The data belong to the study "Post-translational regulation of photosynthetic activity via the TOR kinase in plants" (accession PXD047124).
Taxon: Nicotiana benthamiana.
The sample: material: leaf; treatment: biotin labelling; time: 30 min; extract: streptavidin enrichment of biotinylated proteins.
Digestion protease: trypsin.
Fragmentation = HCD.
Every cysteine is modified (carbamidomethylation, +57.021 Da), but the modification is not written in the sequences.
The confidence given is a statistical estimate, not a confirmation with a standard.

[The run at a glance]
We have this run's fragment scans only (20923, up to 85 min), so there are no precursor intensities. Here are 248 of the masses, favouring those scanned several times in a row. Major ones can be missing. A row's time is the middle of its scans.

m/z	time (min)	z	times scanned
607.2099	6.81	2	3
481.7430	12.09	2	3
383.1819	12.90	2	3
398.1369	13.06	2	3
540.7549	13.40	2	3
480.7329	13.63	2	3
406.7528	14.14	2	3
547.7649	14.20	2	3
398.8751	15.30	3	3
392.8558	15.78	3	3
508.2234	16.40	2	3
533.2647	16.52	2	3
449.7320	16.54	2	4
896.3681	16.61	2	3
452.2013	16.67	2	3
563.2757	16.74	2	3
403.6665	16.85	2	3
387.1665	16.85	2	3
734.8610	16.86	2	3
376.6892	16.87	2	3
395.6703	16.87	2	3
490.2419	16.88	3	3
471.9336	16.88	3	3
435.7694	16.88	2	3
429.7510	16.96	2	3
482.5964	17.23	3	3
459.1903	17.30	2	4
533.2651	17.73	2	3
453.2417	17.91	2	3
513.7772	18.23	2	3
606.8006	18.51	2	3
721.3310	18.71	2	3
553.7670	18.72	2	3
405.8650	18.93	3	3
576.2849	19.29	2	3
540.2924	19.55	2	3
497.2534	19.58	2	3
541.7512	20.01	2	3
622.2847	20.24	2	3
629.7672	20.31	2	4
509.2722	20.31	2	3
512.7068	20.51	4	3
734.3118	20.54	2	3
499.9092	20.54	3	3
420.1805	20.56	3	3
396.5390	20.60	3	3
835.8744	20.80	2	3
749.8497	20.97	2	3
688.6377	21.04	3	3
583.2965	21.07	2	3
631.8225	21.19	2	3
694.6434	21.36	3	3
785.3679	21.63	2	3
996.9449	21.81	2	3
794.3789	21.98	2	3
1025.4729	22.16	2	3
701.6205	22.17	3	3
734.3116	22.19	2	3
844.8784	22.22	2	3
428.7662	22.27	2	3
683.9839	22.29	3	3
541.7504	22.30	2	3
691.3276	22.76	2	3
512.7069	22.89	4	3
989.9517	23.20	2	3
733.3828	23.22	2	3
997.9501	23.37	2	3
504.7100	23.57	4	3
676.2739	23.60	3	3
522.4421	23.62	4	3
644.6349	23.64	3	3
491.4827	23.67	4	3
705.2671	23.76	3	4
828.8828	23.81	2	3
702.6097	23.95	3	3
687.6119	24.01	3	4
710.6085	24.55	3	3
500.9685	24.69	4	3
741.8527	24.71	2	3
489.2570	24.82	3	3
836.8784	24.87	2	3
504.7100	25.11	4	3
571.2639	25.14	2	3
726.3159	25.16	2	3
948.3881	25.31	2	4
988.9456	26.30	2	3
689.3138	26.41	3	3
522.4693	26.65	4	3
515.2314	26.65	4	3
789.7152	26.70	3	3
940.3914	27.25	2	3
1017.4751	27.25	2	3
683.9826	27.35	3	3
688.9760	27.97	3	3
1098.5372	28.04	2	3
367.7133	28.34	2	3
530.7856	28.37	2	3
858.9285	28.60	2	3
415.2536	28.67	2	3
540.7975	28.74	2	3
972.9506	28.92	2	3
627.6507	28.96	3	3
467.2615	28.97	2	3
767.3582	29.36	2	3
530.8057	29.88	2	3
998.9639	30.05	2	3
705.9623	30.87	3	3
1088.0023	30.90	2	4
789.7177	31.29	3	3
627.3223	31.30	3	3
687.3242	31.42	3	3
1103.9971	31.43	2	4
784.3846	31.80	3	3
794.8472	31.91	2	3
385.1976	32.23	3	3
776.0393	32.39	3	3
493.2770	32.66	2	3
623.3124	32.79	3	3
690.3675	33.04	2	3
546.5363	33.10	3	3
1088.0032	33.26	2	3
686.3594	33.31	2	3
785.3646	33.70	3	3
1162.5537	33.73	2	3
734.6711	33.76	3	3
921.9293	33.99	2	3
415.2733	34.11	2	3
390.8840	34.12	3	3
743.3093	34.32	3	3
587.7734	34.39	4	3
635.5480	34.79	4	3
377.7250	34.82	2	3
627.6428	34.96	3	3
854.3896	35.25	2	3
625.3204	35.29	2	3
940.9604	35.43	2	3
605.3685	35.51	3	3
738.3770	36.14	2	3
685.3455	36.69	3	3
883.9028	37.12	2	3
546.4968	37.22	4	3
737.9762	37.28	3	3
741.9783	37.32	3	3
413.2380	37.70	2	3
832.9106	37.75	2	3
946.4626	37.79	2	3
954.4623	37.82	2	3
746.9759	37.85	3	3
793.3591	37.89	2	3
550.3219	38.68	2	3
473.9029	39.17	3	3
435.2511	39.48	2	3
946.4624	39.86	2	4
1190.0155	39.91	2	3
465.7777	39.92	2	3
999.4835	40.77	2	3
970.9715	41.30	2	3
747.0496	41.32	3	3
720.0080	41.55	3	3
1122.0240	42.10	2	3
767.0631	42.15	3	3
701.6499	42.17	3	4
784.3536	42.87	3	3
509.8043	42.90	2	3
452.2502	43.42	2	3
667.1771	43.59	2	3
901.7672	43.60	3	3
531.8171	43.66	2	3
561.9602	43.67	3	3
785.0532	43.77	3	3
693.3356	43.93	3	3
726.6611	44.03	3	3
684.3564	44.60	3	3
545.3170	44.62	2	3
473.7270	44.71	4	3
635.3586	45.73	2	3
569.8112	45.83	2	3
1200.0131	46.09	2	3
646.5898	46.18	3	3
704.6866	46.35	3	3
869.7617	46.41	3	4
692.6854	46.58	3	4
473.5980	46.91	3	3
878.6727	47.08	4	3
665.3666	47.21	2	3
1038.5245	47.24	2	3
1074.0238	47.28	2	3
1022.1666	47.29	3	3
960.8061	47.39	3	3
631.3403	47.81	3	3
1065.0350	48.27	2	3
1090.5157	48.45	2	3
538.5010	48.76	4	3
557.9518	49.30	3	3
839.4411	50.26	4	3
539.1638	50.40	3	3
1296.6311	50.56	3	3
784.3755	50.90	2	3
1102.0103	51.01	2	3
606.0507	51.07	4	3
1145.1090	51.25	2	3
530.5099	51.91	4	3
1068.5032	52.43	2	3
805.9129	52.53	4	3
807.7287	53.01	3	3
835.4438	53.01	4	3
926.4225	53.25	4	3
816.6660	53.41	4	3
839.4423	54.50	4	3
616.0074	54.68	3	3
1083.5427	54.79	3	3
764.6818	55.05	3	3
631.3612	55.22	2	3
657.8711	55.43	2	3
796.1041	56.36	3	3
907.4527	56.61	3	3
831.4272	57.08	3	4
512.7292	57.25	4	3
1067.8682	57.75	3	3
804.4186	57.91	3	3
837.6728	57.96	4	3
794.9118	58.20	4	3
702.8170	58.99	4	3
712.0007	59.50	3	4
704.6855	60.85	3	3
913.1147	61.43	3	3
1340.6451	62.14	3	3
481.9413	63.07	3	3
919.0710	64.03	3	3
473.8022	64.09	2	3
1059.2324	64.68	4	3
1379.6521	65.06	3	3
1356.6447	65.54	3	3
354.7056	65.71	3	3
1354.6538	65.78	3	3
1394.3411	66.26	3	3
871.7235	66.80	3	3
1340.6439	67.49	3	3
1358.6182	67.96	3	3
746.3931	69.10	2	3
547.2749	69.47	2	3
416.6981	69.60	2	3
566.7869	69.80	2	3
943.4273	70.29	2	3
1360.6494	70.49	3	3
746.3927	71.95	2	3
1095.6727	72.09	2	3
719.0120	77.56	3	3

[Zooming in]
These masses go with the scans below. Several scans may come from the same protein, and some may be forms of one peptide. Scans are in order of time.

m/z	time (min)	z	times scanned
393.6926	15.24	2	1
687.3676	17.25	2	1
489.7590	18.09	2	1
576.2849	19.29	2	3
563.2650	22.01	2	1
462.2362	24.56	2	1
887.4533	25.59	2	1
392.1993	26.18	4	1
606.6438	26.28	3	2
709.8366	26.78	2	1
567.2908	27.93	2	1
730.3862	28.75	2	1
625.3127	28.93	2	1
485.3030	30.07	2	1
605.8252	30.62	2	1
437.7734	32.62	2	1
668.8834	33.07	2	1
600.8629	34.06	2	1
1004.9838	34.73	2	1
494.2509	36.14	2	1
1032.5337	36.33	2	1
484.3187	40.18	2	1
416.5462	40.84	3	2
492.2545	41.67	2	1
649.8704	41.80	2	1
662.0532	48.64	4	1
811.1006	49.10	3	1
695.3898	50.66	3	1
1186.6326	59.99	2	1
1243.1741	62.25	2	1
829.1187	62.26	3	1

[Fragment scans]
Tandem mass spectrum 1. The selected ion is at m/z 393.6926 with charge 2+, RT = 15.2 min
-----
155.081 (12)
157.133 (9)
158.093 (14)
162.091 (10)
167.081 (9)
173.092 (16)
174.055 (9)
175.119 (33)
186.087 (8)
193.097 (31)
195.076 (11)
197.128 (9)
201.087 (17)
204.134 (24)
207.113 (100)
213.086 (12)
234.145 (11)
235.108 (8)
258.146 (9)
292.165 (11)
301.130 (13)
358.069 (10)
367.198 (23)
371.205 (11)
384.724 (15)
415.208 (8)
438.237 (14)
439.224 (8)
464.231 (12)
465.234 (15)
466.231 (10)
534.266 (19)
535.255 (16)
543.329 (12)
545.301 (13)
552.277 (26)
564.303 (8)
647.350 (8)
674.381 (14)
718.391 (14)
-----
Peak identities: y2 +GK = 204.134, y3 +Y = 367.198, y4 +A = 438.237, y5 +N = 552.277, b2 +SF = 235.108, y5-NH3 = 535.255, a2 = 207.113
Possible identities:
1. SFNAYGK | very likely, 95%
Protein: 60S ribosomal protein L13 (LOC104242070, A0A1U7XTI6, Nicotiana sylvestris)
Apparently also in the isolation window: EEAEALYHSK (3+, m/z 392.86): y2 = 234.145, y3 = 371.205, y4 = 534.266, y5 = 647.350, y6 = 718.391

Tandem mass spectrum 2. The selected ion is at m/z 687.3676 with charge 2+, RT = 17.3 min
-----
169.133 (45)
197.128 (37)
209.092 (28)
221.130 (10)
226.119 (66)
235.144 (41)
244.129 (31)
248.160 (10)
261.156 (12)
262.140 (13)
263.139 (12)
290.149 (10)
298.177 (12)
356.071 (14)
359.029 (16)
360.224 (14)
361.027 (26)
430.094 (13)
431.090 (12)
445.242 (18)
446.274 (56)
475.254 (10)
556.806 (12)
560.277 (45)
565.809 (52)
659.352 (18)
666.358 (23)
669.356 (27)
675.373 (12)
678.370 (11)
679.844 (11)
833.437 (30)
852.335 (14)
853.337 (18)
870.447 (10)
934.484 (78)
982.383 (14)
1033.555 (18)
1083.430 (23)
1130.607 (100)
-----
Peak identities: y2 +NK = 261.156, y3 +V = 360.224, y4 +D = 475.254, y6 +TV = 675.373, y8 +SA = 833.437, y9 +T = 934.484, y10 +V = 1033.555, y11 +P = 1130.607, y11++ = 565.809, b2 +DK = 244.129, y11-H2O++ = 556.806, b2-H2O = 226.119, precursor-H2O++ = 678.370, PV-CO internal = 169.133, PV internal = 197.128, PVT internal = 298.177
Possible identities:
1. DKPVTSATVDVNK | near certain, 99%
Protein: Uncharacterized protein LOC104219443 (LOC104219443, A0A1U7VU12, Nicotiana sylvestris)

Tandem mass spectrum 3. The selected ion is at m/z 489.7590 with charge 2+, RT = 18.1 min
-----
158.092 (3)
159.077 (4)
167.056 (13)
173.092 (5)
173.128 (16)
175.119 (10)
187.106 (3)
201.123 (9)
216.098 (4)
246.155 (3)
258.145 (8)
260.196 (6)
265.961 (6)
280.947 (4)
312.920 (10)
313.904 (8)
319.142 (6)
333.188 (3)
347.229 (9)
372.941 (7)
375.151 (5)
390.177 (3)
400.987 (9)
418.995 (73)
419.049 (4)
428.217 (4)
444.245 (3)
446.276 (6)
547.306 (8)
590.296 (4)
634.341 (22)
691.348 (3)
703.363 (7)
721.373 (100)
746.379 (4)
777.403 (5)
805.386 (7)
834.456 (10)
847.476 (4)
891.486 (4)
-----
Peak identities: y2 +LK = 260.196, y3 +S = 347.229, y5 +AE = 547.306, y6 +S = 634.341, y7 +S = 721.373, y8 +I = 834.456, y9 +G = 891.486, b3 +SGI = 258.145, y7-H2O = 703.363, SA internal = 159.077, IS-CO internal = 173.128, IS internal = 201.123, SSAE internal = 375.151
Possible identities:
1. SGISSAESLK | near certain, 99%
Protein: Ovalbumin (SERPINB14, P01012, Gallus gallus), a common contaminant

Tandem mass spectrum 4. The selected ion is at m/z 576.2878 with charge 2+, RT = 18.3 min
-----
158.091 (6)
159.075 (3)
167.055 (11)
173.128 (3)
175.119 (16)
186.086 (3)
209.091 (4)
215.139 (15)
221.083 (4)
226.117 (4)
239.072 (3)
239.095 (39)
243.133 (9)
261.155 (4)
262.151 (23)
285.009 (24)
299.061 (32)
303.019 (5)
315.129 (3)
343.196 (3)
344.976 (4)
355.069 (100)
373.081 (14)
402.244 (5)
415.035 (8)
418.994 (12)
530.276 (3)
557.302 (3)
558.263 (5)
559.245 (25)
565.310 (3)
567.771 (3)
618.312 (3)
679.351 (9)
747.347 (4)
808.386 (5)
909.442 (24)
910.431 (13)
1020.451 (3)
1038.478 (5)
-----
Peak identities: y1 +R = 175.119, y3 +VQ = 402.244, y4 +Y = 565.310, y5 +N = 679.351, y6 +E = 808.386, y7 +T = 909.442, y8 +E = 1038.478, b2 +LE = 243.133, y1-NH3 = 158.091, a2 = 215.139, precursor-NH3++ = 567.771
Possible identities:
1. LETENYVQR | near certain, 99%
Protein: Nuclear matrix constituent protein 1-like protein isoform X1 (LOC104233303, A0A1U7X2D8, Nicotiana sylvestris)

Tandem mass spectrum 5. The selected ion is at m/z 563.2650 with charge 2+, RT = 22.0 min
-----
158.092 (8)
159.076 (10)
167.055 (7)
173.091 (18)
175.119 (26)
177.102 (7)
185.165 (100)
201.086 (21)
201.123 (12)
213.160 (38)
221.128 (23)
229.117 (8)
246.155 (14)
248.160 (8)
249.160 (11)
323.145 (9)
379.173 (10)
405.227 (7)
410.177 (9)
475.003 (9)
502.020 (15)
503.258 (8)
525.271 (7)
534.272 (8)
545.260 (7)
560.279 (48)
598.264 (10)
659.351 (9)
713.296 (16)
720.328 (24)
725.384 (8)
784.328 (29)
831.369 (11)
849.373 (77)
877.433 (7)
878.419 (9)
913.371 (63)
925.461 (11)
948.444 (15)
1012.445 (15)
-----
Peak identities: y1 +R = 175.119, y4 +EFM(ox) = 598.264, y5 +D = 713.296, y6 +A = 784.328, y7 +E = 913.371, y8 +V = 1012.445, b2 +IV = 213.160, y1-NH3 = 158.092, y3-CH4SO = 405.227, y6-CH4SO = 720.328, y7-CH4SO = 849.373, y8-CH4SO = 948.444, a2 = 185.165, EA-CO internal = 173.091, EA internal = 201.086, VE-CO internal = 201.123, VE internal = 229.117
Possible identities:
1. IVEADEFM(ox)R | near certain, 99%
Protein: glycerate dehydrogenase (LOC104231464, A0A1U7X7A4, Nicotiana sylvestris)

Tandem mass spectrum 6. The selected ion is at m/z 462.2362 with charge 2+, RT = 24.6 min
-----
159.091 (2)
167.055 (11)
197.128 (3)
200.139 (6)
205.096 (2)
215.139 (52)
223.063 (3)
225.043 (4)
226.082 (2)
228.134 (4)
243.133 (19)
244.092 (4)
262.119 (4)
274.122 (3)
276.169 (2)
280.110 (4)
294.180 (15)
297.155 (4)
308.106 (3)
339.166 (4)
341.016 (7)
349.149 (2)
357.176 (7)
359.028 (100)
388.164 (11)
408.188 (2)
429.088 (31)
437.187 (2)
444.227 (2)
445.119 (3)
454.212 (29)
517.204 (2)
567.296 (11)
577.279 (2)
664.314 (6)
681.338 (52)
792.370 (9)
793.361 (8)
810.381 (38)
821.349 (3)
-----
Peak identities: y2 +FK = 294.180, y3 +C = 454.212, y4 +L = 567.296, y5 +N = 681.338, y6 +E = 810.381, b2 +LE = 243.133, b3 +N = 357.176, y2-H2O = 276.169, y3-NH3 = 437.187, y5-NH3 = 664.314, y6-H2O = 792.370, y6-NH3 = 793.361, b3-H2O = 339.166, a2 = 215.139, NL-CO internal = 200.139, EN-H2O internal = 226.082, NL internal = 228.134, EN internal = 244.092, LC internal = 274.122, CF-CO internal = 280.110, CF internal = 308.106, NLC internal = 388.164, ENLC internal = 517.204
Possible identities:
1. LENLCFK | near certain, 99%
Protein: GTP diphosphokinase (LOC104242241, A0A1U7XXE4, Nicotiana sylvestris)

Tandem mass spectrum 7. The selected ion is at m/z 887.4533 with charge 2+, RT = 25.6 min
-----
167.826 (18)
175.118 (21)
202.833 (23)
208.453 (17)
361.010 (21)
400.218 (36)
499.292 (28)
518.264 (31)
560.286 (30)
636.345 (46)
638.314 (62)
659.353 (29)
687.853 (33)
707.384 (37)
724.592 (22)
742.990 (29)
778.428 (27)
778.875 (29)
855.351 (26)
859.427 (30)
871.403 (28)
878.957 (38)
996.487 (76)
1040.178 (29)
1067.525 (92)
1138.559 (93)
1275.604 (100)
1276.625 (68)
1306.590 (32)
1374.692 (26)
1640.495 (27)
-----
Peak identities: y1 +R = 175.118, y6 = 659.353, y8 +AE = 859.427, y9 +H = 996.487, y10 +A = 1067.525, y11 +A = 1138.559, y12 +H = 1275.604, y12++ = 638.314, y13 +V = 1374.692, y13++ = 687.853, b4 = 400.218, b5 +V = 499.292, b6 +H = 636.345, b7 +A = 707.384, b8 +A = 778.428, y15-NH3++ = 778.875, precursor-NH3++ = 878.957
Possible identities:
1. ISQAVHAAHAEINEAGR | near certain, 99%
Protein: Ovalbumin (SERPINB14, P01012, Gallus gallus), a common contaminant

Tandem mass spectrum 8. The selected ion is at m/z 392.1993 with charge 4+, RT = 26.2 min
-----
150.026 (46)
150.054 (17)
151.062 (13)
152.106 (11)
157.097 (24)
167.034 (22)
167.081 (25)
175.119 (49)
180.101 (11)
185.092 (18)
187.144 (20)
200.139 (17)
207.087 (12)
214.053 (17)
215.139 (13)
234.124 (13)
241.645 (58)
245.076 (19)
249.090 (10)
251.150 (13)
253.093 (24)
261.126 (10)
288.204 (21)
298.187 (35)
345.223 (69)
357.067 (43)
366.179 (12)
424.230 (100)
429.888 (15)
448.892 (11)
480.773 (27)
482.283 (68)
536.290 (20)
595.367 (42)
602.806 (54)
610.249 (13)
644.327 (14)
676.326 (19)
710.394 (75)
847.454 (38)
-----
Peak identities: y1 +R = 175.119, y2 +L = 288.204, y3 +G = 345.223, y4 +H = 482.283, y4++ = 241.645, y5 +I = 595.367, y5++ = 298.187, y6 +D = 710.394, y7 +H = 847.454, y7++ = 424.230, a2 = 200.139, DE internal = 245.076, IH internal = 251.150, HD internal = 253.093, EVH internal = 366.179
Possible identities:
1. LNM(ox)DEVHDIHGLR picked at isotope +1 | very likely, 85%
2. LN(deam)M(ox)DEVHDIHGLR | long shot, 5%
Protein: GTP diphosphokinase (LOC104242241, A0A1U7XXE4, Nicotiana sylvestris)

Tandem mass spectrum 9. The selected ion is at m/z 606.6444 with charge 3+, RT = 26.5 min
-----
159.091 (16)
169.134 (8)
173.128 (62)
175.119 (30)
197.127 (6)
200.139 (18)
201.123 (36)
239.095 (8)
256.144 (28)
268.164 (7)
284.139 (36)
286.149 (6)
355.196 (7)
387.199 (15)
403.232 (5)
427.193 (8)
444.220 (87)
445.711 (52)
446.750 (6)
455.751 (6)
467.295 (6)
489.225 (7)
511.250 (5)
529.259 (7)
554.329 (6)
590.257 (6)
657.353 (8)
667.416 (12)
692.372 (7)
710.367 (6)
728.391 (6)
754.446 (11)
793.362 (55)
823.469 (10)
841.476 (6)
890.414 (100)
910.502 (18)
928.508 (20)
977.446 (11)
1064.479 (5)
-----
Peak identities: y1 +R = 175.119, y3 +PD = 387.199, y4 +G = 444.220, y6 +WY = 793.362, y7 +P = 890.414, y7++ = 445.711, y8 +S = 977.446, y8++ = 489.225, y9 +S = 1064.479, b2 +TV = 201.123, b7 = 667.416, b8 +S = 754.446, b9 +S = 841.476, b10 +S = 928.508, y4-NH3 = 427.193, y5-NH3 = 590.257, b9-H2O = 823.469, b10-H2O = 910.502, b10-H2O++ = 455.751, a2 = 173.128, PV-CO internal = 169.134, PV internal = 197.127, AK internal = 200.139, PW-CO internal = 256.144, PVA internal = 268.164, PW internal = 284.139, PVAS internal = 355.196, PVASSS internal = 529.259, imm(W) = 159.091
Possible identities:
1. TVAKPVASSSPWYGPDR | near certain, 99%
Protein: Chlorophyll a-b binding protein 21, chloroplastic (CAB21, P27493, Nicotiana tabacum)

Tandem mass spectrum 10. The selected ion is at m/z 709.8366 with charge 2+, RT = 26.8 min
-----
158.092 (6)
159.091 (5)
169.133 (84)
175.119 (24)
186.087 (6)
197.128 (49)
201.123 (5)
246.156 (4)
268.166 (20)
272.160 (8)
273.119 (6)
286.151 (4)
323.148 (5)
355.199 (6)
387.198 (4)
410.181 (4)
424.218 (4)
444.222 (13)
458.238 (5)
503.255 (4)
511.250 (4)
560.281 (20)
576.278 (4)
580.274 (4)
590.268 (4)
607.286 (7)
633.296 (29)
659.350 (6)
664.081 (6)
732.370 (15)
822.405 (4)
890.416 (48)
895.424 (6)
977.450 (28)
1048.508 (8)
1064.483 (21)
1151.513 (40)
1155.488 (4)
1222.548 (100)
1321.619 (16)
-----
Compared with scan 9, this peptide measures about 399.25 Da lighter. Recurring here: that scan's y1, y3, y4, y7, y8 and y9. Moved by the same mass: scan 9's b7 to 268.166 (b3 here), b8 to 355.199 (b4 here).
Peak identities: y1 +R = 175.119, y3 +PD = 387.198, y4 +G = 444.222, y5 +Y = 607.286, y7 +PW = 890.416, y8 +S = 977.450, y9 +S = 1064.483, y10 +S = 1151.513, y11 +A = 1222.548, y12 +V = 1321.619, b2 +PV = 197.128, b3 +A = 268.166, b4 +S = 355.199, y1-NH3 = 158.092, y2-NH3 = 273.119, b5-H2O = 424.218, b6-H2O = 511.250, a2 = 169.133, imm(W) = 159.091
Possible identities:
1. PVASSSPWYGPDR | near certain, 99%
Protein: Chlorophyll a-b binding protein 21, chloroplastic (CAB21, P27493, Nicotiana tabacum)

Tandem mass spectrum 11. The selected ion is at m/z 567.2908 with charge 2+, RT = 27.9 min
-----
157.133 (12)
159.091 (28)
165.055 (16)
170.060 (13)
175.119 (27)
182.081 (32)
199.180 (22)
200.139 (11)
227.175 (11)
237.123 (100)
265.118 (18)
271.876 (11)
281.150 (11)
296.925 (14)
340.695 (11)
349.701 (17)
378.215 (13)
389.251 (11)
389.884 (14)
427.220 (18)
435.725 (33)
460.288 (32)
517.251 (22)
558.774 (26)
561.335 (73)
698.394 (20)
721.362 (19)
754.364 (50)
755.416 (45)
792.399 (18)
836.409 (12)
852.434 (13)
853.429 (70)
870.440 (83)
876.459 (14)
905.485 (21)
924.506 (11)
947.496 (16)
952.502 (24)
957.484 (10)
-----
Peak identities: y1 +Y = 182.081, y2 +V = 281.150, y7 = 876.459, y8 +A = 947.496, b6 = 754.364, b7 +V = 853.429, b7++ = 427.220, b8 +V = 952.502, b7-NH3 = 836.409, a8 = 924.506, precursor-NH3++ = 558.774, imm(W) = 159.091
Possible identities:
1. WAQRPDVVY | near certain, 99%
Protein: Co-chaperone protein p23 (LOC104220652, A0A1U7VU22, Nicotiana sylvestris)

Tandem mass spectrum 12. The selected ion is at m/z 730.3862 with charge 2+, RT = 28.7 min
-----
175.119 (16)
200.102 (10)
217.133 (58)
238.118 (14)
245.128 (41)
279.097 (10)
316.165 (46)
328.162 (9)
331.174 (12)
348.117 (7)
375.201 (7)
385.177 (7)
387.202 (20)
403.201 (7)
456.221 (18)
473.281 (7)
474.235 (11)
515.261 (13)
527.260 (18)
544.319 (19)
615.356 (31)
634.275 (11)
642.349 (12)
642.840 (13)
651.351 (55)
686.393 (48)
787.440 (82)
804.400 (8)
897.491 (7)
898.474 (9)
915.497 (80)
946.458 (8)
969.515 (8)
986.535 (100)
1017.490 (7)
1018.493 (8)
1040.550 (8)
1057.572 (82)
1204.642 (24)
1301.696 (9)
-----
Peak identities: y1 +R = 175.119, y4 +NAI = 473.281, y5 +A = 544.319, y6 +A = 615.356, y7 +A = 686.393, y8 +T = 787.440, y9 +Q = 915.497, y10 +A = 986.535, y11 +A = 1057.572, y12 +F = 1204.642, y13 +P = 1301.696, y13++ = 651.351, b4 = 403.201, b5 +A = 474.235, y9-H2O = 897.491, y9-NH3 = 898.474, y10-NH3 = 969.515, y11-NH3 = 1040.550, y13-H2O++ = 642.349, y13-NH3++ = 642.840, b3-H2O = 238.118, b5-H2O = 456.221, b6-H2O = 527.260, a4 = 375.201, AQ internal = 200.102, PF-CO internal = 217.133, PF internal = 245.128, PFA internal = 316.165, AAAN internal = 328.162, PFAA internal = 387.202, PFAAQ internal = 515.261
Possible identities:
1. GTPFAAQTAAANAIR | near certain, 99%
Protein: Small ribosomal subunit protein uS11c (rps11, Q3C1M2, Nicotiana sylvestris)

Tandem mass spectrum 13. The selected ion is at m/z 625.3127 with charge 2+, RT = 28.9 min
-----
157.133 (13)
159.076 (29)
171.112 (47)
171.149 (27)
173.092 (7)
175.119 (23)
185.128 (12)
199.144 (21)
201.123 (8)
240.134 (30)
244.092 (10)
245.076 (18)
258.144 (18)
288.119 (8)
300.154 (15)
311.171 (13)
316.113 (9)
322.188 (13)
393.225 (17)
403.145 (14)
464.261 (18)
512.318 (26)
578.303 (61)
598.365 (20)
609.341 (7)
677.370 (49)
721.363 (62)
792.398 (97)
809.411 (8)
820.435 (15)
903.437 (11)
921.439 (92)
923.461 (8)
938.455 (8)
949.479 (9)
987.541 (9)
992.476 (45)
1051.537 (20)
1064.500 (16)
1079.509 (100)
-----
Peak identities: y1 +R = 175.119, y2 +F = 322.188, y3 +A = 393.225, y4 +A = 464.261, y5 +N = 578.303, y6 +V = 677.370, y7 +D = 792.398, y8 +E = 921.439, y9 +A = 992.476, y10 +S = 1079.509, b2 +GI = 171.112, b3 +S = 258.144, y8-H2O = 903.437, b3-H2O = 240.134, b4-H2O = 311.171, SA internal = 159.076, IS internal = 201.123, ED internal = 245.076, SAE internal = 288.119, AED internal = 316.113, SAED internal = 403.145
Possible identities:
1. GISAEDVNAAFR | near certain, 99%
Protein: Glyceraldehyde-3-phosphate dehydrogenase (LOC107796678, A0A1S4AE99, Nicotiana tabacum)

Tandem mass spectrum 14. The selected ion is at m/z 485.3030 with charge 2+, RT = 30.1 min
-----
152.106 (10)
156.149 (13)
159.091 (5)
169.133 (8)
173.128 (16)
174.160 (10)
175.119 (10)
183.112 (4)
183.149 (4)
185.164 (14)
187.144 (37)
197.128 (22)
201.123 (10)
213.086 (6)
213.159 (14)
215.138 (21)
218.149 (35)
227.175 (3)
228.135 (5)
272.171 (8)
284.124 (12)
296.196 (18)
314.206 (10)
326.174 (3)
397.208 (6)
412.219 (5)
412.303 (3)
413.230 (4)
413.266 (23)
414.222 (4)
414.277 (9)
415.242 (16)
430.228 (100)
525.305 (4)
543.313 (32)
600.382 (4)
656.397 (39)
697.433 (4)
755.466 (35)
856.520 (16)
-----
Peak identities: y2 +AK = 218.149, y4 +PD = 430.228, y5 +L = 543.313, y6 +L = 656.397, y7 +V = 755.466, y8 +T = 856.520, b2 +LT = 215.138, b3 +V = 314.206, y2-NH3 = 201.123, y4-H2O = 412.219, y5-H2O = 525.305, b2-H2O = 197.128, b3-H2O = 296.196, a2 = 187.144, VL-CO internal = 185.164, PD internal = 213.086, VL internal = 213.159, LL internal = 227.175, PDA internal = 284.124, LPDA internal = 397.208
Possible identities:
1. LTVLLPDAK | near certain, 99%
Protein: Co-chaperone protein p23 (LOC104220652, A0A1U7VU22, Nicotiana sylvestris)

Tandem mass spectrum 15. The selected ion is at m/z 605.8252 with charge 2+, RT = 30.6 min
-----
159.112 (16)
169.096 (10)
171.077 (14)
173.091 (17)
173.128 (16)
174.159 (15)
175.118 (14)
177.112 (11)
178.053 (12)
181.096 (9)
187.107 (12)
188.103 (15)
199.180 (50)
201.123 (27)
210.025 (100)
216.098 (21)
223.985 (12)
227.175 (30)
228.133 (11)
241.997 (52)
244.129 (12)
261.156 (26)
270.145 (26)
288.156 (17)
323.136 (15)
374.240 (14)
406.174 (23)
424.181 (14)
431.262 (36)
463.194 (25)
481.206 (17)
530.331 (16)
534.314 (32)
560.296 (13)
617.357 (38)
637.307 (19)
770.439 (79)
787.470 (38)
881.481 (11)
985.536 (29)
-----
Peak identities: y2 +NK = 261.156, y3 +L = 374.240, y4 +G = 431.262, y5 +V = 530.331, y6 +S = 617.357, y8 +GL = 787.470, b3 +(pyro)-QPN = 323.136, b4 +T = 424.181, b5 +G = 481.206, y2-NH3 = 244.129, y8-NH3 = 770.439, y10-NH3 = 985.536, b4-H2O = 406.174, b5-H2O = 463.194, a2 = 181.096, SV-CO internal = 159.112, SV-H2O internal = 169.096, LS-CO internal = 173.128, SV internal = 187.107, NT-CO internal = 188.103, LS internal = 201.123, NT internal = 216.098, LN internal = 228.133
Possible identities:
1. (pyro)-QPNTGLSVGLNK | near certain, 99%
Protein: 60S ribosomal protein L36 (LOC104218879, A0A1U7W0G4, Nicotiana sylvestris)

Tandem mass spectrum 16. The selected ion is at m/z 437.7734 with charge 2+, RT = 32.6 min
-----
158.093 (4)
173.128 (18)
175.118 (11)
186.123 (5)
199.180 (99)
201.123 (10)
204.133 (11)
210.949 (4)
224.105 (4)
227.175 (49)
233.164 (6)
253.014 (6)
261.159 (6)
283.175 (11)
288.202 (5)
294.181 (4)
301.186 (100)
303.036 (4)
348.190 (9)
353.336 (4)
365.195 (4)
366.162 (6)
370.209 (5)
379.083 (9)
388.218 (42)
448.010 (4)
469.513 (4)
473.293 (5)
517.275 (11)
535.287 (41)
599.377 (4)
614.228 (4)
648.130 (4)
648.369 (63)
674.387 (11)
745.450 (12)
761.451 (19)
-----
Peak identities: y2 +GK = 204.133, y3 +P = 301.186, y4 +S = 388.218, y5 +F = 535.287, y6 +I = 648.369, y7 +L = 761.451, b2 +LL = 227.175, y2-H2O = 186.123, y3-H2O = 283.175, y4-H2O = 370.209, y5-H2O = 517.275, a2 = 199.180, IF-CO internal = 233.164, IF internal = 261.159, IFS internal = 348.190
Possible identities:
1. LLIFSPGK | toss-up, 50%
2. LLLFSPGK | toss-up, 50%
Protein: Nuclear matrix constituent protein 1-like protein isoform X1 (LOC104233303, A0A1U7X2D8, Nicotiana sylvestris)

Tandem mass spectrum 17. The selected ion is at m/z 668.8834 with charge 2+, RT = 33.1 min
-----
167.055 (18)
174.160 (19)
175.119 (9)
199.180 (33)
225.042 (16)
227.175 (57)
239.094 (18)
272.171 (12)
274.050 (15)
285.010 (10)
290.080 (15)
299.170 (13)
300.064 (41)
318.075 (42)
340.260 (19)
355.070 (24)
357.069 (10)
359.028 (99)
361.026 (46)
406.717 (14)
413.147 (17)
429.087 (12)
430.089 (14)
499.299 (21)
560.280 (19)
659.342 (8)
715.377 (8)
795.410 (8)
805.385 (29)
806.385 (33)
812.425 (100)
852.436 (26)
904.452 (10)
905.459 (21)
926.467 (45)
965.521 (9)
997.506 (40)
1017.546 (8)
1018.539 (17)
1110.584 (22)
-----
Peak identities: y1 +R = 175.119, y2 +P = 272.171, y4 +IN = 499.299, y6 +TD = 715.377, y7 +P = 812.425, y7++ = 406.717, y8 +N = 926.467, y9 +A = 997.506, y10 +L = 1110.584, b2 +LL = 227.175, b3 +L = 340.260, a2 = 199.180, LAN internal = 299.170
Possible identities:
1. LLLANPTDINPR | near certain, 99%
Protein: Uncharacterized protein LOC104219443 (LOC104219443, A0A1U7VU12, Nicotiana sylvestris)

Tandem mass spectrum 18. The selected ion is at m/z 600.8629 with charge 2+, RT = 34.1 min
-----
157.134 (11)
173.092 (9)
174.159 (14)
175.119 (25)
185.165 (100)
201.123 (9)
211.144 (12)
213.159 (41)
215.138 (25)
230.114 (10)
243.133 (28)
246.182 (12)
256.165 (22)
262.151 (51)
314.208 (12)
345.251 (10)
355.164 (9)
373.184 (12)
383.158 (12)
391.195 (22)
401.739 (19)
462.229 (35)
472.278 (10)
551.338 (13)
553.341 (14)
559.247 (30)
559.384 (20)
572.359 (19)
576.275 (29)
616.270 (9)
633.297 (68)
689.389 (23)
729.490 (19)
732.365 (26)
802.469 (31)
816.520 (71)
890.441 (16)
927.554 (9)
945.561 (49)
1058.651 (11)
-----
Peak identities: y2 +VK = 246.182, y3 +V = 345.251, y5 +TL = 559.384, y7 +GI = 729.490, y8 +S = 816.520, y9 +E = 945.561, y10 +L = 1058.651, b3 +AAL = 256.165, y9-H2O = 927.554, TLV internal = 314.208
Possible identities:
1. AALESGITLVVK | near certain, 99%
Protein: Probable inactive receptor kinase RLK902 (LOC104243713, A0A1U7Y286, Nicotiana sylvestris)

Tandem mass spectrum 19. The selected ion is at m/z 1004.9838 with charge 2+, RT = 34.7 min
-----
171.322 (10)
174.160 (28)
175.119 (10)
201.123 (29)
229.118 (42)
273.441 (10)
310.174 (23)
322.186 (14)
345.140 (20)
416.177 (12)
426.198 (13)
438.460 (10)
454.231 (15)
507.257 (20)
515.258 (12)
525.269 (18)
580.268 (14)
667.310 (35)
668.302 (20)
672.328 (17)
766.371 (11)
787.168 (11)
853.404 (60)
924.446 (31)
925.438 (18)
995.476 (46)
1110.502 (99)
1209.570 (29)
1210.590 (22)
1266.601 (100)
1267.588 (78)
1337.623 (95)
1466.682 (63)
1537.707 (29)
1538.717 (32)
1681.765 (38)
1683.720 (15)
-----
Peak identities: y1 +R = 175.119, y2 +F = 322.186, y4 +EE = 580.268, y5 +S = 667.310, y6 +V = 766.371, y7 +S = 853.404, y8 +A = 924.446, y9 +A = 995.476, y10 +D = 1110.502, y11 +V = 1209.570, y12 +G = 1266.601, y13 +A = 1337.623, y14 +E = 1466.682, y15 +A = 1537.707, y17 +GS = 1681.765, b2 +EV = 229.118, b3-H2O = 310.174, b5-H2O = 454.231, b6-H2O = 525.269, a2 = 201.123, GSAE internal = 345.140, y15 13C = 1538.717
Possible identities:
1. EVVGSAEAGVDAASVSEEFR | very likely, 90%
Protein: Ovalbumin (SERPINB14, P01012, Gallus gallus), a common contaminant

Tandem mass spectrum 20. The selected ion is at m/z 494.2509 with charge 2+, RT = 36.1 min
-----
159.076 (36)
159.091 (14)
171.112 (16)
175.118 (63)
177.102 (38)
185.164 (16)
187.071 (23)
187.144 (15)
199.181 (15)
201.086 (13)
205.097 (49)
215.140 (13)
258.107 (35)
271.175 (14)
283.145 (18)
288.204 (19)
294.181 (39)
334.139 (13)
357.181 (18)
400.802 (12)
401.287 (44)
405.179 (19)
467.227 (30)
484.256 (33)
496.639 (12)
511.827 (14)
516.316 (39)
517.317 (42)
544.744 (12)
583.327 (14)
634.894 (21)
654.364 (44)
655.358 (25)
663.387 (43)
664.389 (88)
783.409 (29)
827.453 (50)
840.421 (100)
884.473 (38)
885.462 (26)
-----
Peak identities: y2 +FK = 294.181, y3 +W(kyn) = 484.256, y4 +V = 583.327, y5 +A = 654.364, y6 +E = 783.409, y7 +G = 840.421, b2 +FG = 205.097, b3 +E = 334.139, b4 +A = 405.179, y3-NH3 = 467.227, a2 = 177.102, GEA internal = 258.107, imm(W) = 159.091
Possible identities:
1. FGEAVW(kyn)FK | very likely, 90%
Protein: Chlorophyll a-b binding protein 21, chloroplastic (CAB21, P27493, Nicotiana tabacum) (or a close relative)

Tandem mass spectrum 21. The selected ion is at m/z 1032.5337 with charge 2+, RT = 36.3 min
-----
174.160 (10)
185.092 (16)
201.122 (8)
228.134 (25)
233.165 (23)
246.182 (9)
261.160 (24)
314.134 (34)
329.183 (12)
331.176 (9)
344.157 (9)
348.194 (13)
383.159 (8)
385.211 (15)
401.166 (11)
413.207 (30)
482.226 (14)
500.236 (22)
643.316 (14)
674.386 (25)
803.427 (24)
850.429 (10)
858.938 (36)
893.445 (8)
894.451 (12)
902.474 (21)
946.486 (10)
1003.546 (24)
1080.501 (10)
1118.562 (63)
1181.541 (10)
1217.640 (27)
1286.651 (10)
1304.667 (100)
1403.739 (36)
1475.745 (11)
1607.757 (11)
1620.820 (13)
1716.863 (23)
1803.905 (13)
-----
Peak identities: y2 +VK = 246.182, y7 = 674.386, y8 +E = 803.427, y10 +TV = 1003.546, y11 +D = 1118.562, y12 +V = 1217.640, y13 +S = 1304.667, y14 +V = 1403.739, y17 +PSE = 1716.863, y17++ = 858.938, y18 +S = 1803.905, b2 +FL = 261.160, b3 +S = 348.194, b9 = 946.486, y13-H2O = 1286.651, y17-NH3++ = 850.429, y18-H2O++ = 893.445, b6-H2O = 643.316, a2 = 233.165, SP internal = 185.092, LS internal = 201.122, PSE internal = 314.134, LSPS internal = 385.211, SPSE internal = 401.166, PSEV internal = 413.207, PSEVS internal = 500.236
Possible identities:
1. FLSPSEVSVDTVEGGNTVVK | near certain, 99%
Protein: Dihydrolipoyl dehydrogenase (LOC104240233, A0A1U7XQY7, Nicotiana sylvestris)

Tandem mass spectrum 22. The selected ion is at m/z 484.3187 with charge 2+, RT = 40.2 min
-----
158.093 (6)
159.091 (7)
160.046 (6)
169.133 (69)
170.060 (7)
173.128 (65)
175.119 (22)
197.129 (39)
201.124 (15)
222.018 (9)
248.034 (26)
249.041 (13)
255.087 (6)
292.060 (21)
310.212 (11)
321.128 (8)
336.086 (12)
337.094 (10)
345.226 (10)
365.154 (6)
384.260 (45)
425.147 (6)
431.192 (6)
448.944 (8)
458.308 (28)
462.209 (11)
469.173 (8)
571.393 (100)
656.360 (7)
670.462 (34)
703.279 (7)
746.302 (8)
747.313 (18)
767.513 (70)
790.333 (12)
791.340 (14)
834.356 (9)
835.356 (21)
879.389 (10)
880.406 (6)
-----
Peak identities: y1 +R = 175.119, y3 +LG = 345.226, y4 +L = 458.308, y5 +L = 571.393, y6 +V = 670.462, y7 +P = 767.513, y7++ = 384.260, b2 +SI = 201.124, y1-NH3 = 158.093, a2 = 173.128, PV-CO internal = 169.133, PV internal = 197.129, IPV internal = 310.212
Possible identities:
1. SIPVLLLGR | likely, 80%
2. SIPVLLIGR | long shot, 20%
Protein: SPX domain-containing membrane protein At4g22990-like isoform X1 (LOC107806400, A0A1S4BAS3, Nicotiana tabacum)

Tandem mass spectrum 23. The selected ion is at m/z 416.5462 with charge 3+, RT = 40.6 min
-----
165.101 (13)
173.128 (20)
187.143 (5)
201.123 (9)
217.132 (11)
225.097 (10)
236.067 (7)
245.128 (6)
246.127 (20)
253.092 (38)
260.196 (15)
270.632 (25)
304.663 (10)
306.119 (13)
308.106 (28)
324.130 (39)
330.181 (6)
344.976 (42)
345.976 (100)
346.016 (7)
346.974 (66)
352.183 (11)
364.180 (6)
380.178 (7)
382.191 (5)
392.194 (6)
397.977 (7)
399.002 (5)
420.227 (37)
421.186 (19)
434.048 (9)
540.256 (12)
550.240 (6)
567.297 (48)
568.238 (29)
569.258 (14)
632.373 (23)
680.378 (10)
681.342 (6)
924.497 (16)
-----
Peak identities: y2 +IK = 260.196, y3 +C = 420.227, y4 +F = 567.297, y5 +L = 680.378, y7 +PF = 924.497, b3 +ADH = 324.130, b4 +P = 421.186, b6 +FL = 681.342, b3-H2O = 306.119, b5-H2O = 550.240
Possible identities:
1. ADHPFLFCIK | near certain, 99%
Protein: Ovalbumin (SERPINB14, P01012, Gallus gallus), a common contaminant

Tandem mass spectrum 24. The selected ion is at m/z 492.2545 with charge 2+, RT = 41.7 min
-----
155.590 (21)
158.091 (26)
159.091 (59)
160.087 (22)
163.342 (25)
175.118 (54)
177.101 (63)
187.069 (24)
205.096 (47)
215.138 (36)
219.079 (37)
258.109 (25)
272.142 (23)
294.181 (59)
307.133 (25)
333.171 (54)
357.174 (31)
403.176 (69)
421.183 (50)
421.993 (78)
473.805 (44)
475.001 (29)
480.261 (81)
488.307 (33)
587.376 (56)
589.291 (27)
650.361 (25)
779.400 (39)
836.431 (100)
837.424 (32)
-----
Relative to scan 20, this peptide measures about 3.99 Da lighter. The peaks in common include that scan's b2 and y2. Shifted by that mass: that scan's y3 to 480.261, y5 to 650.361, y6 to 779.400, y7 to 836.431.
Peak identities: y2 +FK = 294.181, y3 +W = 480.261, y5 +AV = 650.361, y6 +E = 779.400, y7 +G = 836.431, b2 +FG = 205.096, a2 = 177.101, GEA internal = 258.109, GEAV internal = 357.174, imm(W) = 159.091
Possible identities:
1. FGEAVWFK | near certain, 98%
Protein: Chlorophyll a-b binding protein 21, chloroplastic (CAB21, P27493, Nicotiana tabacum) (or a close relative)

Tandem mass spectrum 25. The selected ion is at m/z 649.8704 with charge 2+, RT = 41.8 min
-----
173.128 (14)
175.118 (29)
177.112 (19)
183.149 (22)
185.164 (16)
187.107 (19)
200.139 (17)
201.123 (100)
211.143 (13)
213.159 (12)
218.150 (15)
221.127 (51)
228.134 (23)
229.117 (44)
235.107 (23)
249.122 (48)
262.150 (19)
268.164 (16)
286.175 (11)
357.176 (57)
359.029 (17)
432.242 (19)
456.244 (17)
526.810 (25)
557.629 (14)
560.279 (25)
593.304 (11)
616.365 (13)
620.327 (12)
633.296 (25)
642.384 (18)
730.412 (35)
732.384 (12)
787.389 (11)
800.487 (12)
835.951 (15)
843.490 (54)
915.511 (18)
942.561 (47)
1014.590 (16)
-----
Peak identities: y2 +AK = 218.150, y4 +DV = 432.242, y6 +AL = 616.365, y7 +N = 730.412, y8 +L = 843.490, y9 +V = 942.561, b2 +DL = 229.117, b3 +Q = 357.176, b4 +V = 456.244, y2-H2O = 200.139, y10-H2O++ = 526.810, a2 = 201.123, VL-CO internal = 185.164, VL internal = 213.159, QV internal = 228.134
Possible identities:
1. DLQVLNALDVAK | near certain, 99%
Protein: Phospate transporter (LOC107828779, Q9ST22, Nicotiana tabacum)

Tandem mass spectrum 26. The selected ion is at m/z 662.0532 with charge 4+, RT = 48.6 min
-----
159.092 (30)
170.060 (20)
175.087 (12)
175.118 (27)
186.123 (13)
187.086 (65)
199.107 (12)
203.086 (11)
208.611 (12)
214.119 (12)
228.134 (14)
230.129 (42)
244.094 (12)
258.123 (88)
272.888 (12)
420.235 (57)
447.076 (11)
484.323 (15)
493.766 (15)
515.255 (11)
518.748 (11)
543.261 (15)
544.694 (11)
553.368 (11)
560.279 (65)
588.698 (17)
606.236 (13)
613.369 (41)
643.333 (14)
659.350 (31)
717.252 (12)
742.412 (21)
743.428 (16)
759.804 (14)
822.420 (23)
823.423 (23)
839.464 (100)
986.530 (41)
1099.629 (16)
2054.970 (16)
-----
Peak identities: -
Possible identities: no peptide assigned

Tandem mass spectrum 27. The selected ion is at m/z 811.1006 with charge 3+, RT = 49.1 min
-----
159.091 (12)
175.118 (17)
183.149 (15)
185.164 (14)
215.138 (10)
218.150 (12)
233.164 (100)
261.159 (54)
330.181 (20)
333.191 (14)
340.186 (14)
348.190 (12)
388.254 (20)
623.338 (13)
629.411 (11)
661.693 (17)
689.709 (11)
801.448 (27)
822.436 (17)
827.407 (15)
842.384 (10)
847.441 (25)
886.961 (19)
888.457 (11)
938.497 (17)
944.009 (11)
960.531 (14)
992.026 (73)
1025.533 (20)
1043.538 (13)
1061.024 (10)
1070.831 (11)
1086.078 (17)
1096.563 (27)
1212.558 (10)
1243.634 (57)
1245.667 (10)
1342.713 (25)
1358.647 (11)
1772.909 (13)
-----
Peak identities: y2 +AK = 218.150, y4 +GL = 388.254, y8 = 801.448, y9 +H = 938.497, y10 +S = 1025.533, y11 +A = 1096.563, y12 +F = 1243.634, y13 +V = 1342.713, y16++ +STL = 822.436, y17 +E = 1772.909, y17++ = 886.961, y19++ +PI = 992.026, y21++ +ST = 1086.078, b2 +IF = 261.159, b3 +S = 348.190, b3-H2O = 330.181, a2 = 233.164, TL internal = 215.138, PIE internal = 340.186
Possible identities:
1. IFSTPIESTLVFASHGDQIGLAK | near certain, 99%
Protein: a variant or close relative of Uncharacterized protein LOC104219443 (LOC104219443, A0A1U7VU12, Nicotiana sylvestris)

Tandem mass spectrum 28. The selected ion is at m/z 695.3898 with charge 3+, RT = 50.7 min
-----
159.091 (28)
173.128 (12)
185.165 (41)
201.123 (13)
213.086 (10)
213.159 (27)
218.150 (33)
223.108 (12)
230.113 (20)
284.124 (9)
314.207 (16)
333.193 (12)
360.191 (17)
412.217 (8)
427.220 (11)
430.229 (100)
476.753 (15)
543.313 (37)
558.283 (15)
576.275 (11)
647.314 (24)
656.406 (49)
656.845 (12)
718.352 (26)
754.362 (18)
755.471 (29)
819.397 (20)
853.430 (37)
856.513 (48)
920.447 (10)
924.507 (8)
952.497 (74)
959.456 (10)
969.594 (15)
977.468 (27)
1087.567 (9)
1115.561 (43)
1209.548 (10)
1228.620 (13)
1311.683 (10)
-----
Relative to scan 11, this peptide measures about 950.58 Da heavier. Recurring here: scan 11's b6, b7, b7++ and b8.
Peak identities: y2 +AK = 218.150, y4 +PD = 430.229, y5 +L = 543.313, y7 +VL = 755.471, y8 +T = 856.513, y9 +L = 969.594, b6 = 754.362, b7 +V = 853.430, b7++ = 427.220, b8 +V = 952.497, b8++ = 476.753, b9 +Y = 1115.561, b9++ = 558.283, y2-NH3 = 201.123, y4-H2O = 412.217, b11-H2O = 1311.683, a8 = 924.507, a9 = 1087.567, VL-CO internal = 185.165, PD internal = 213.086, VL internal = 213.159, PDA internal = 284.124, LTV internal = 314.207, imm(W) = 159.091
Possible identities:
1. WAQRPDVVYLTVLLPDAK | near certain, 99%
Protein: Co-chaperone protein p23 (LOC104220652, A0A1U7VU22, Nicotiana sylvestris)

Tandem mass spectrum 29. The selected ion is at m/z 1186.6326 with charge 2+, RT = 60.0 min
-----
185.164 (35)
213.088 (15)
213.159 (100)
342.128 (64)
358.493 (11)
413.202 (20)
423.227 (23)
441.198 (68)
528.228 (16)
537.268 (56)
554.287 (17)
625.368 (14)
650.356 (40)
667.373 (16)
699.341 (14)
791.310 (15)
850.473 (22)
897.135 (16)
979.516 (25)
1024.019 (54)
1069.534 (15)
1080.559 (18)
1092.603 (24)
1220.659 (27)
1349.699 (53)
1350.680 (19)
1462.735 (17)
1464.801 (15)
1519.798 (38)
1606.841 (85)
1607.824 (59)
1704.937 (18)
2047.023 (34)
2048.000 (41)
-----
Peak identities: y3 +FEK = 423.227, y4 +N = 537.268, y5 +I = 650.356, y7 +SI = 850.473, y8 +E = 979.516, y9 +L = 1092.603, y10 +Q = 1220.659, y11 +E = 1349.699, y13 +GL = 1519.798, y14 +S = 1606.841, y18 = 2047.023, y18++ = 1024.019, y19++ +L = 1080.559, b2 +VL = 213.159, b6 = 667.373, b16-H2O = 1704.937, a2 = 185.164, PD internal = 213.088, PDEV internal = 441.198
Possible identities:
1. VLLPDEVSGLEQLESIINFEK | near certain, 99%
Protein: Ovalbumin (SERPINB14, P01012, Gallus gallus), a common contaminant

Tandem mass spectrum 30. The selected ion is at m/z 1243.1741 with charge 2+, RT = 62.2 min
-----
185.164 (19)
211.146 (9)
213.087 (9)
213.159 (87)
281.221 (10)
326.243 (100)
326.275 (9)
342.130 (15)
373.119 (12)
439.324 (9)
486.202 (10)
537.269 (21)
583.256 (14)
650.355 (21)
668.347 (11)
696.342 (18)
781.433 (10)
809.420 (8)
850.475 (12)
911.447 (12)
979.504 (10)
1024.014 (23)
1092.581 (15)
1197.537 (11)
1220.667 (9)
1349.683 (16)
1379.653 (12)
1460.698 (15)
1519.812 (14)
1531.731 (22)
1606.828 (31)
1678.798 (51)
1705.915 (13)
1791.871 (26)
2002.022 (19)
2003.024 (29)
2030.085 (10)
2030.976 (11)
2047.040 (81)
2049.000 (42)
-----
Relative to scan 29, this peptide measures about 113.08 Da heavier. Recurring here: scan 29's y8, y9, y10, y11, y13, y14, y18 and y18++. Moved by the same mass: that scan's b2 to 326.243 (b3 here).
Peak identities: y4 = 537.269, y5 +I = 650.355, y7 +SI = 850.475, y8 +E = 979.504, y9 +L = 1092.581, y10 +Q = 1220.667, y11 +E = 1349.683, y13 +GL = 1519.812, y14 +S = 1606.828, y15 +V = 1705.915, y18 +PDE = 2047.040, y18++ = 1024.014, b2 +LV = 213.159, b3 +L = 326.243, b4 +L = 439.324, a2 = 185.164, PD internal = 213.087, PDE internal = 342.130
Possible identities:
1. LVLLPDEVSGLEQLESIINFEK | near certain, 99%
Protein: Ovalbumin (SERPINB14, P01012, Gallus gallus), a common contaminant

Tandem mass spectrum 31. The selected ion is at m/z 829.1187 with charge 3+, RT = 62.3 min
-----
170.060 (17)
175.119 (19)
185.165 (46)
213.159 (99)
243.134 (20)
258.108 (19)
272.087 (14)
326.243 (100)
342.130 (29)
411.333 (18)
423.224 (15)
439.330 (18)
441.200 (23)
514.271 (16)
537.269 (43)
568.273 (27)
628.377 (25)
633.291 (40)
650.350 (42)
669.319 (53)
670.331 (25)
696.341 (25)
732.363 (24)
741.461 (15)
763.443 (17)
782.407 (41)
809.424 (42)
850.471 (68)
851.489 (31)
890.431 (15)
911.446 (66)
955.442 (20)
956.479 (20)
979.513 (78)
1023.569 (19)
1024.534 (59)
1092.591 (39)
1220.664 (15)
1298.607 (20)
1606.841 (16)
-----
The same neutral mass as scan 30, at another charge and at about the same time. The peaks in common include scan 30's b4, y4, y5, y7, y8, y9, y10 and y14.
Peak identities: y3 +FEK = 423.224, y4 +N = 537.269, y5 +I = 650.350, y6 +I = 763.443, y7 +S = 850.471, y8 +E = 979.513, y9 +L = 1092.591, y10 +Q = 1220.664, y14 = 1606.841, b2 +LV = 213.159, b3 +L = 326.243, b4 +L = 439.330, b10 = 1023.569, a2 = 185.165, a4 = 411.333, LE internal = 243.134, EQ internal = 258.108, PDE internal = 342.130, PDEV internal = 441.200
Possible identities:
1. LVLLPDEVSGLEQLESIINFEK | near certain, 99%
Protein: Ovalbumin (SERPINB14, P01012, Gallus gallus), a common contaminant

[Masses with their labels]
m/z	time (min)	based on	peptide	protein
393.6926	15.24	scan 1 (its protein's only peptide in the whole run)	SFNAYGK	60S ribosomal protein L13 (A0A1U7XTI6) (rests on one peptide)
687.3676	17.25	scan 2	DKPVTSATVDVNK	Uncharacterized protein LOC104219443 (A0A1U7VU12)
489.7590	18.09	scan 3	SGISSAESLK	SERPINB14 of Gallus gallus, a contaminant
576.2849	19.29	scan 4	LETENYVQR	Nuclear matrix constituent protein 1-like protein isoform X1 (A0A1U7X2D8)
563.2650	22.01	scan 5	IVEADEFM(ox)R	glycerate dehydrogenase (A0A1U7X7A4)
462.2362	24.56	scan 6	LENLCFK	GTP diphosphokinase (A0A1U7XXE4)
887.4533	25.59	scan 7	ISQAVHAAHAEINEAGR	SERPINB14 of Gallus gallus, a contaminant
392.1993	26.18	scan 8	LNM(ox)DEVHDIHGLR picked at isotope +1	GTP diphosphokinase (A0A1U7XXE4)
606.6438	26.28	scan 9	TVAKPVASSSPWYGPDR	CAB21
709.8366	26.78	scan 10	PVASSSPWYGPDR	CAB21
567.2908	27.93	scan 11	WAQRPDVVY	Co-chaperone protein p23 (A0A1U7VU22)
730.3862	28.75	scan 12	GTPFAAQTAAANAIR	rps11
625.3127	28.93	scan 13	GISAEDVNAAFR	Glyceraldehyde-3-phosphate dehydrogenase (A0A1S4AE99)
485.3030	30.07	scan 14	LTVLLPDAK	Co-chaperone protein p23 (A0A1U7VU22)
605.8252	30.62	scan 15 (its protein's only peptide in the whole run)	(pyro)-QPNTGLSVGLNK	60S ribosomal protein L36 (A0A1U7W0G4) (rests on one peptide)
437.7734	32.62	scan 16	LLIFSPGK (I or L uncertain)	Nuclear matrix constituent protein 1-like protein isoform X1 (A0A1U7X2D8)
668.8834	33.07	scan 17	LLLANPTDINPR	Uncharacterized protein LOC104219443 (A0A1U7VU12)
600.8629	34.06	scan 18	AALESGITLVVK	Probable inactive receptor kinase RLK902 (A0A1U7Y286)
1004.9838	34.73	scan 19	EVVGSAEAGVDAASVSEEFR	SERPINB14 of Gallus gallus, a contaminant
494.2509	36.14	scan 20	FGEAVW(kyn)FK	CAB21 (or a close relative)
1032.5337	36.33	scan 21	FLSPSEVSVDTVEGGNTVVK	Dihydrolipoyl dehydrogenase (A0A1U7XQY7)
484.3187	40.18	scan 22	SIPVLLLGR (I or L uncertain)	SPX domain-containing membrane protein At4g22990-like isoform X1 (A0A1S4BAS3)
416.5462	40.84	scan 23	ADHPFLFCIK	SERPINB14 of Gallus gallus, a contaminant
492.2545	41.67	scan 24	FGEAVWFK	CAB21 (or a close relative)
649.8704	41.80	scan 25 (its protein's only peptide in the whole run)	DLQVLNALDVAK	Phospate transporter (Q9ST22) (rests on one peptide)
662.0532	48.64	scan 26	unknown	-
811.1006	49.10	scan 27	IFSTPIESTLVFASHGDQIGLAK	a variant or close relative of Uncharacterized protein LOC104219443 (A0A1U7VU12)
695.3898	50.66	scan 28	WAQRPDVVYLTVLLPDAK	Co-chaperone protein p23 (A0A1U7VU22)
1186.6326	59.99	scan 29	VLLPDEVSGLEQLESIINFEK	SERPINB14 of Gallus gallus, a contaminant
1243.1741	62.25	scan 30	LVLLPDEVSGLEQLESIINFEK	SERPINB14 of Gallus gallus, a contaminant
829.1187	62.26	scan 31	LVLLPDEVSGLEQLESIINFEK	SERPINB14 of Gallus gallus, a contaminant

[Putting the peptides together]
- Scans 2, 17 and 27: 3 peptides of Uncharacterized protein LOC104219443 (LOC104219443, A0A1U7VU12, Nicotiana sylvestris) or of its close relatives.
- Scans 3, 7, 19, 23, 29, 30 and 31: 6 peptides of Ovalbumin (SERPINB14, P01012, Gallus gallus), a common contaminant. These scans cover residues 243-264 and 314-370 of its 386 residues.
- Scans 4 and 16: 2 peptides of Nuclear matrix constituent protein 1-like protein isoform X1 (LOC104233303, A0A1U7X2D8, Nicotiana sylvestris). These scans cover residues 569-577 and 813-820 of its 1142 residues.
- Scans 6 and 8: 2 peptides of GTP diphosphokinase (LOC104242241, A0A1U7XXE4, Nicotiana sylvestris). These scans cover residues 383-389 and 452-464 of its 718 residues.
- Scans 9, 10, 20 and 24: 3 peptides of Chlorophyll a-b binding protein 21, chloroplastic (CAB21, P27493, Nicotiana tabacum). These scans cover residues 38-54 and 125-132 of its 265 residues. 1 of the peptides could also come from a close relative.
- Scans 11, 14 and 28: 3 peptides of Co-chaperone protein p23 (LOC104220652, A0A1U7VU22, Nicotiana sylvestris). These scans cover residues 9-26 of its 223 residues.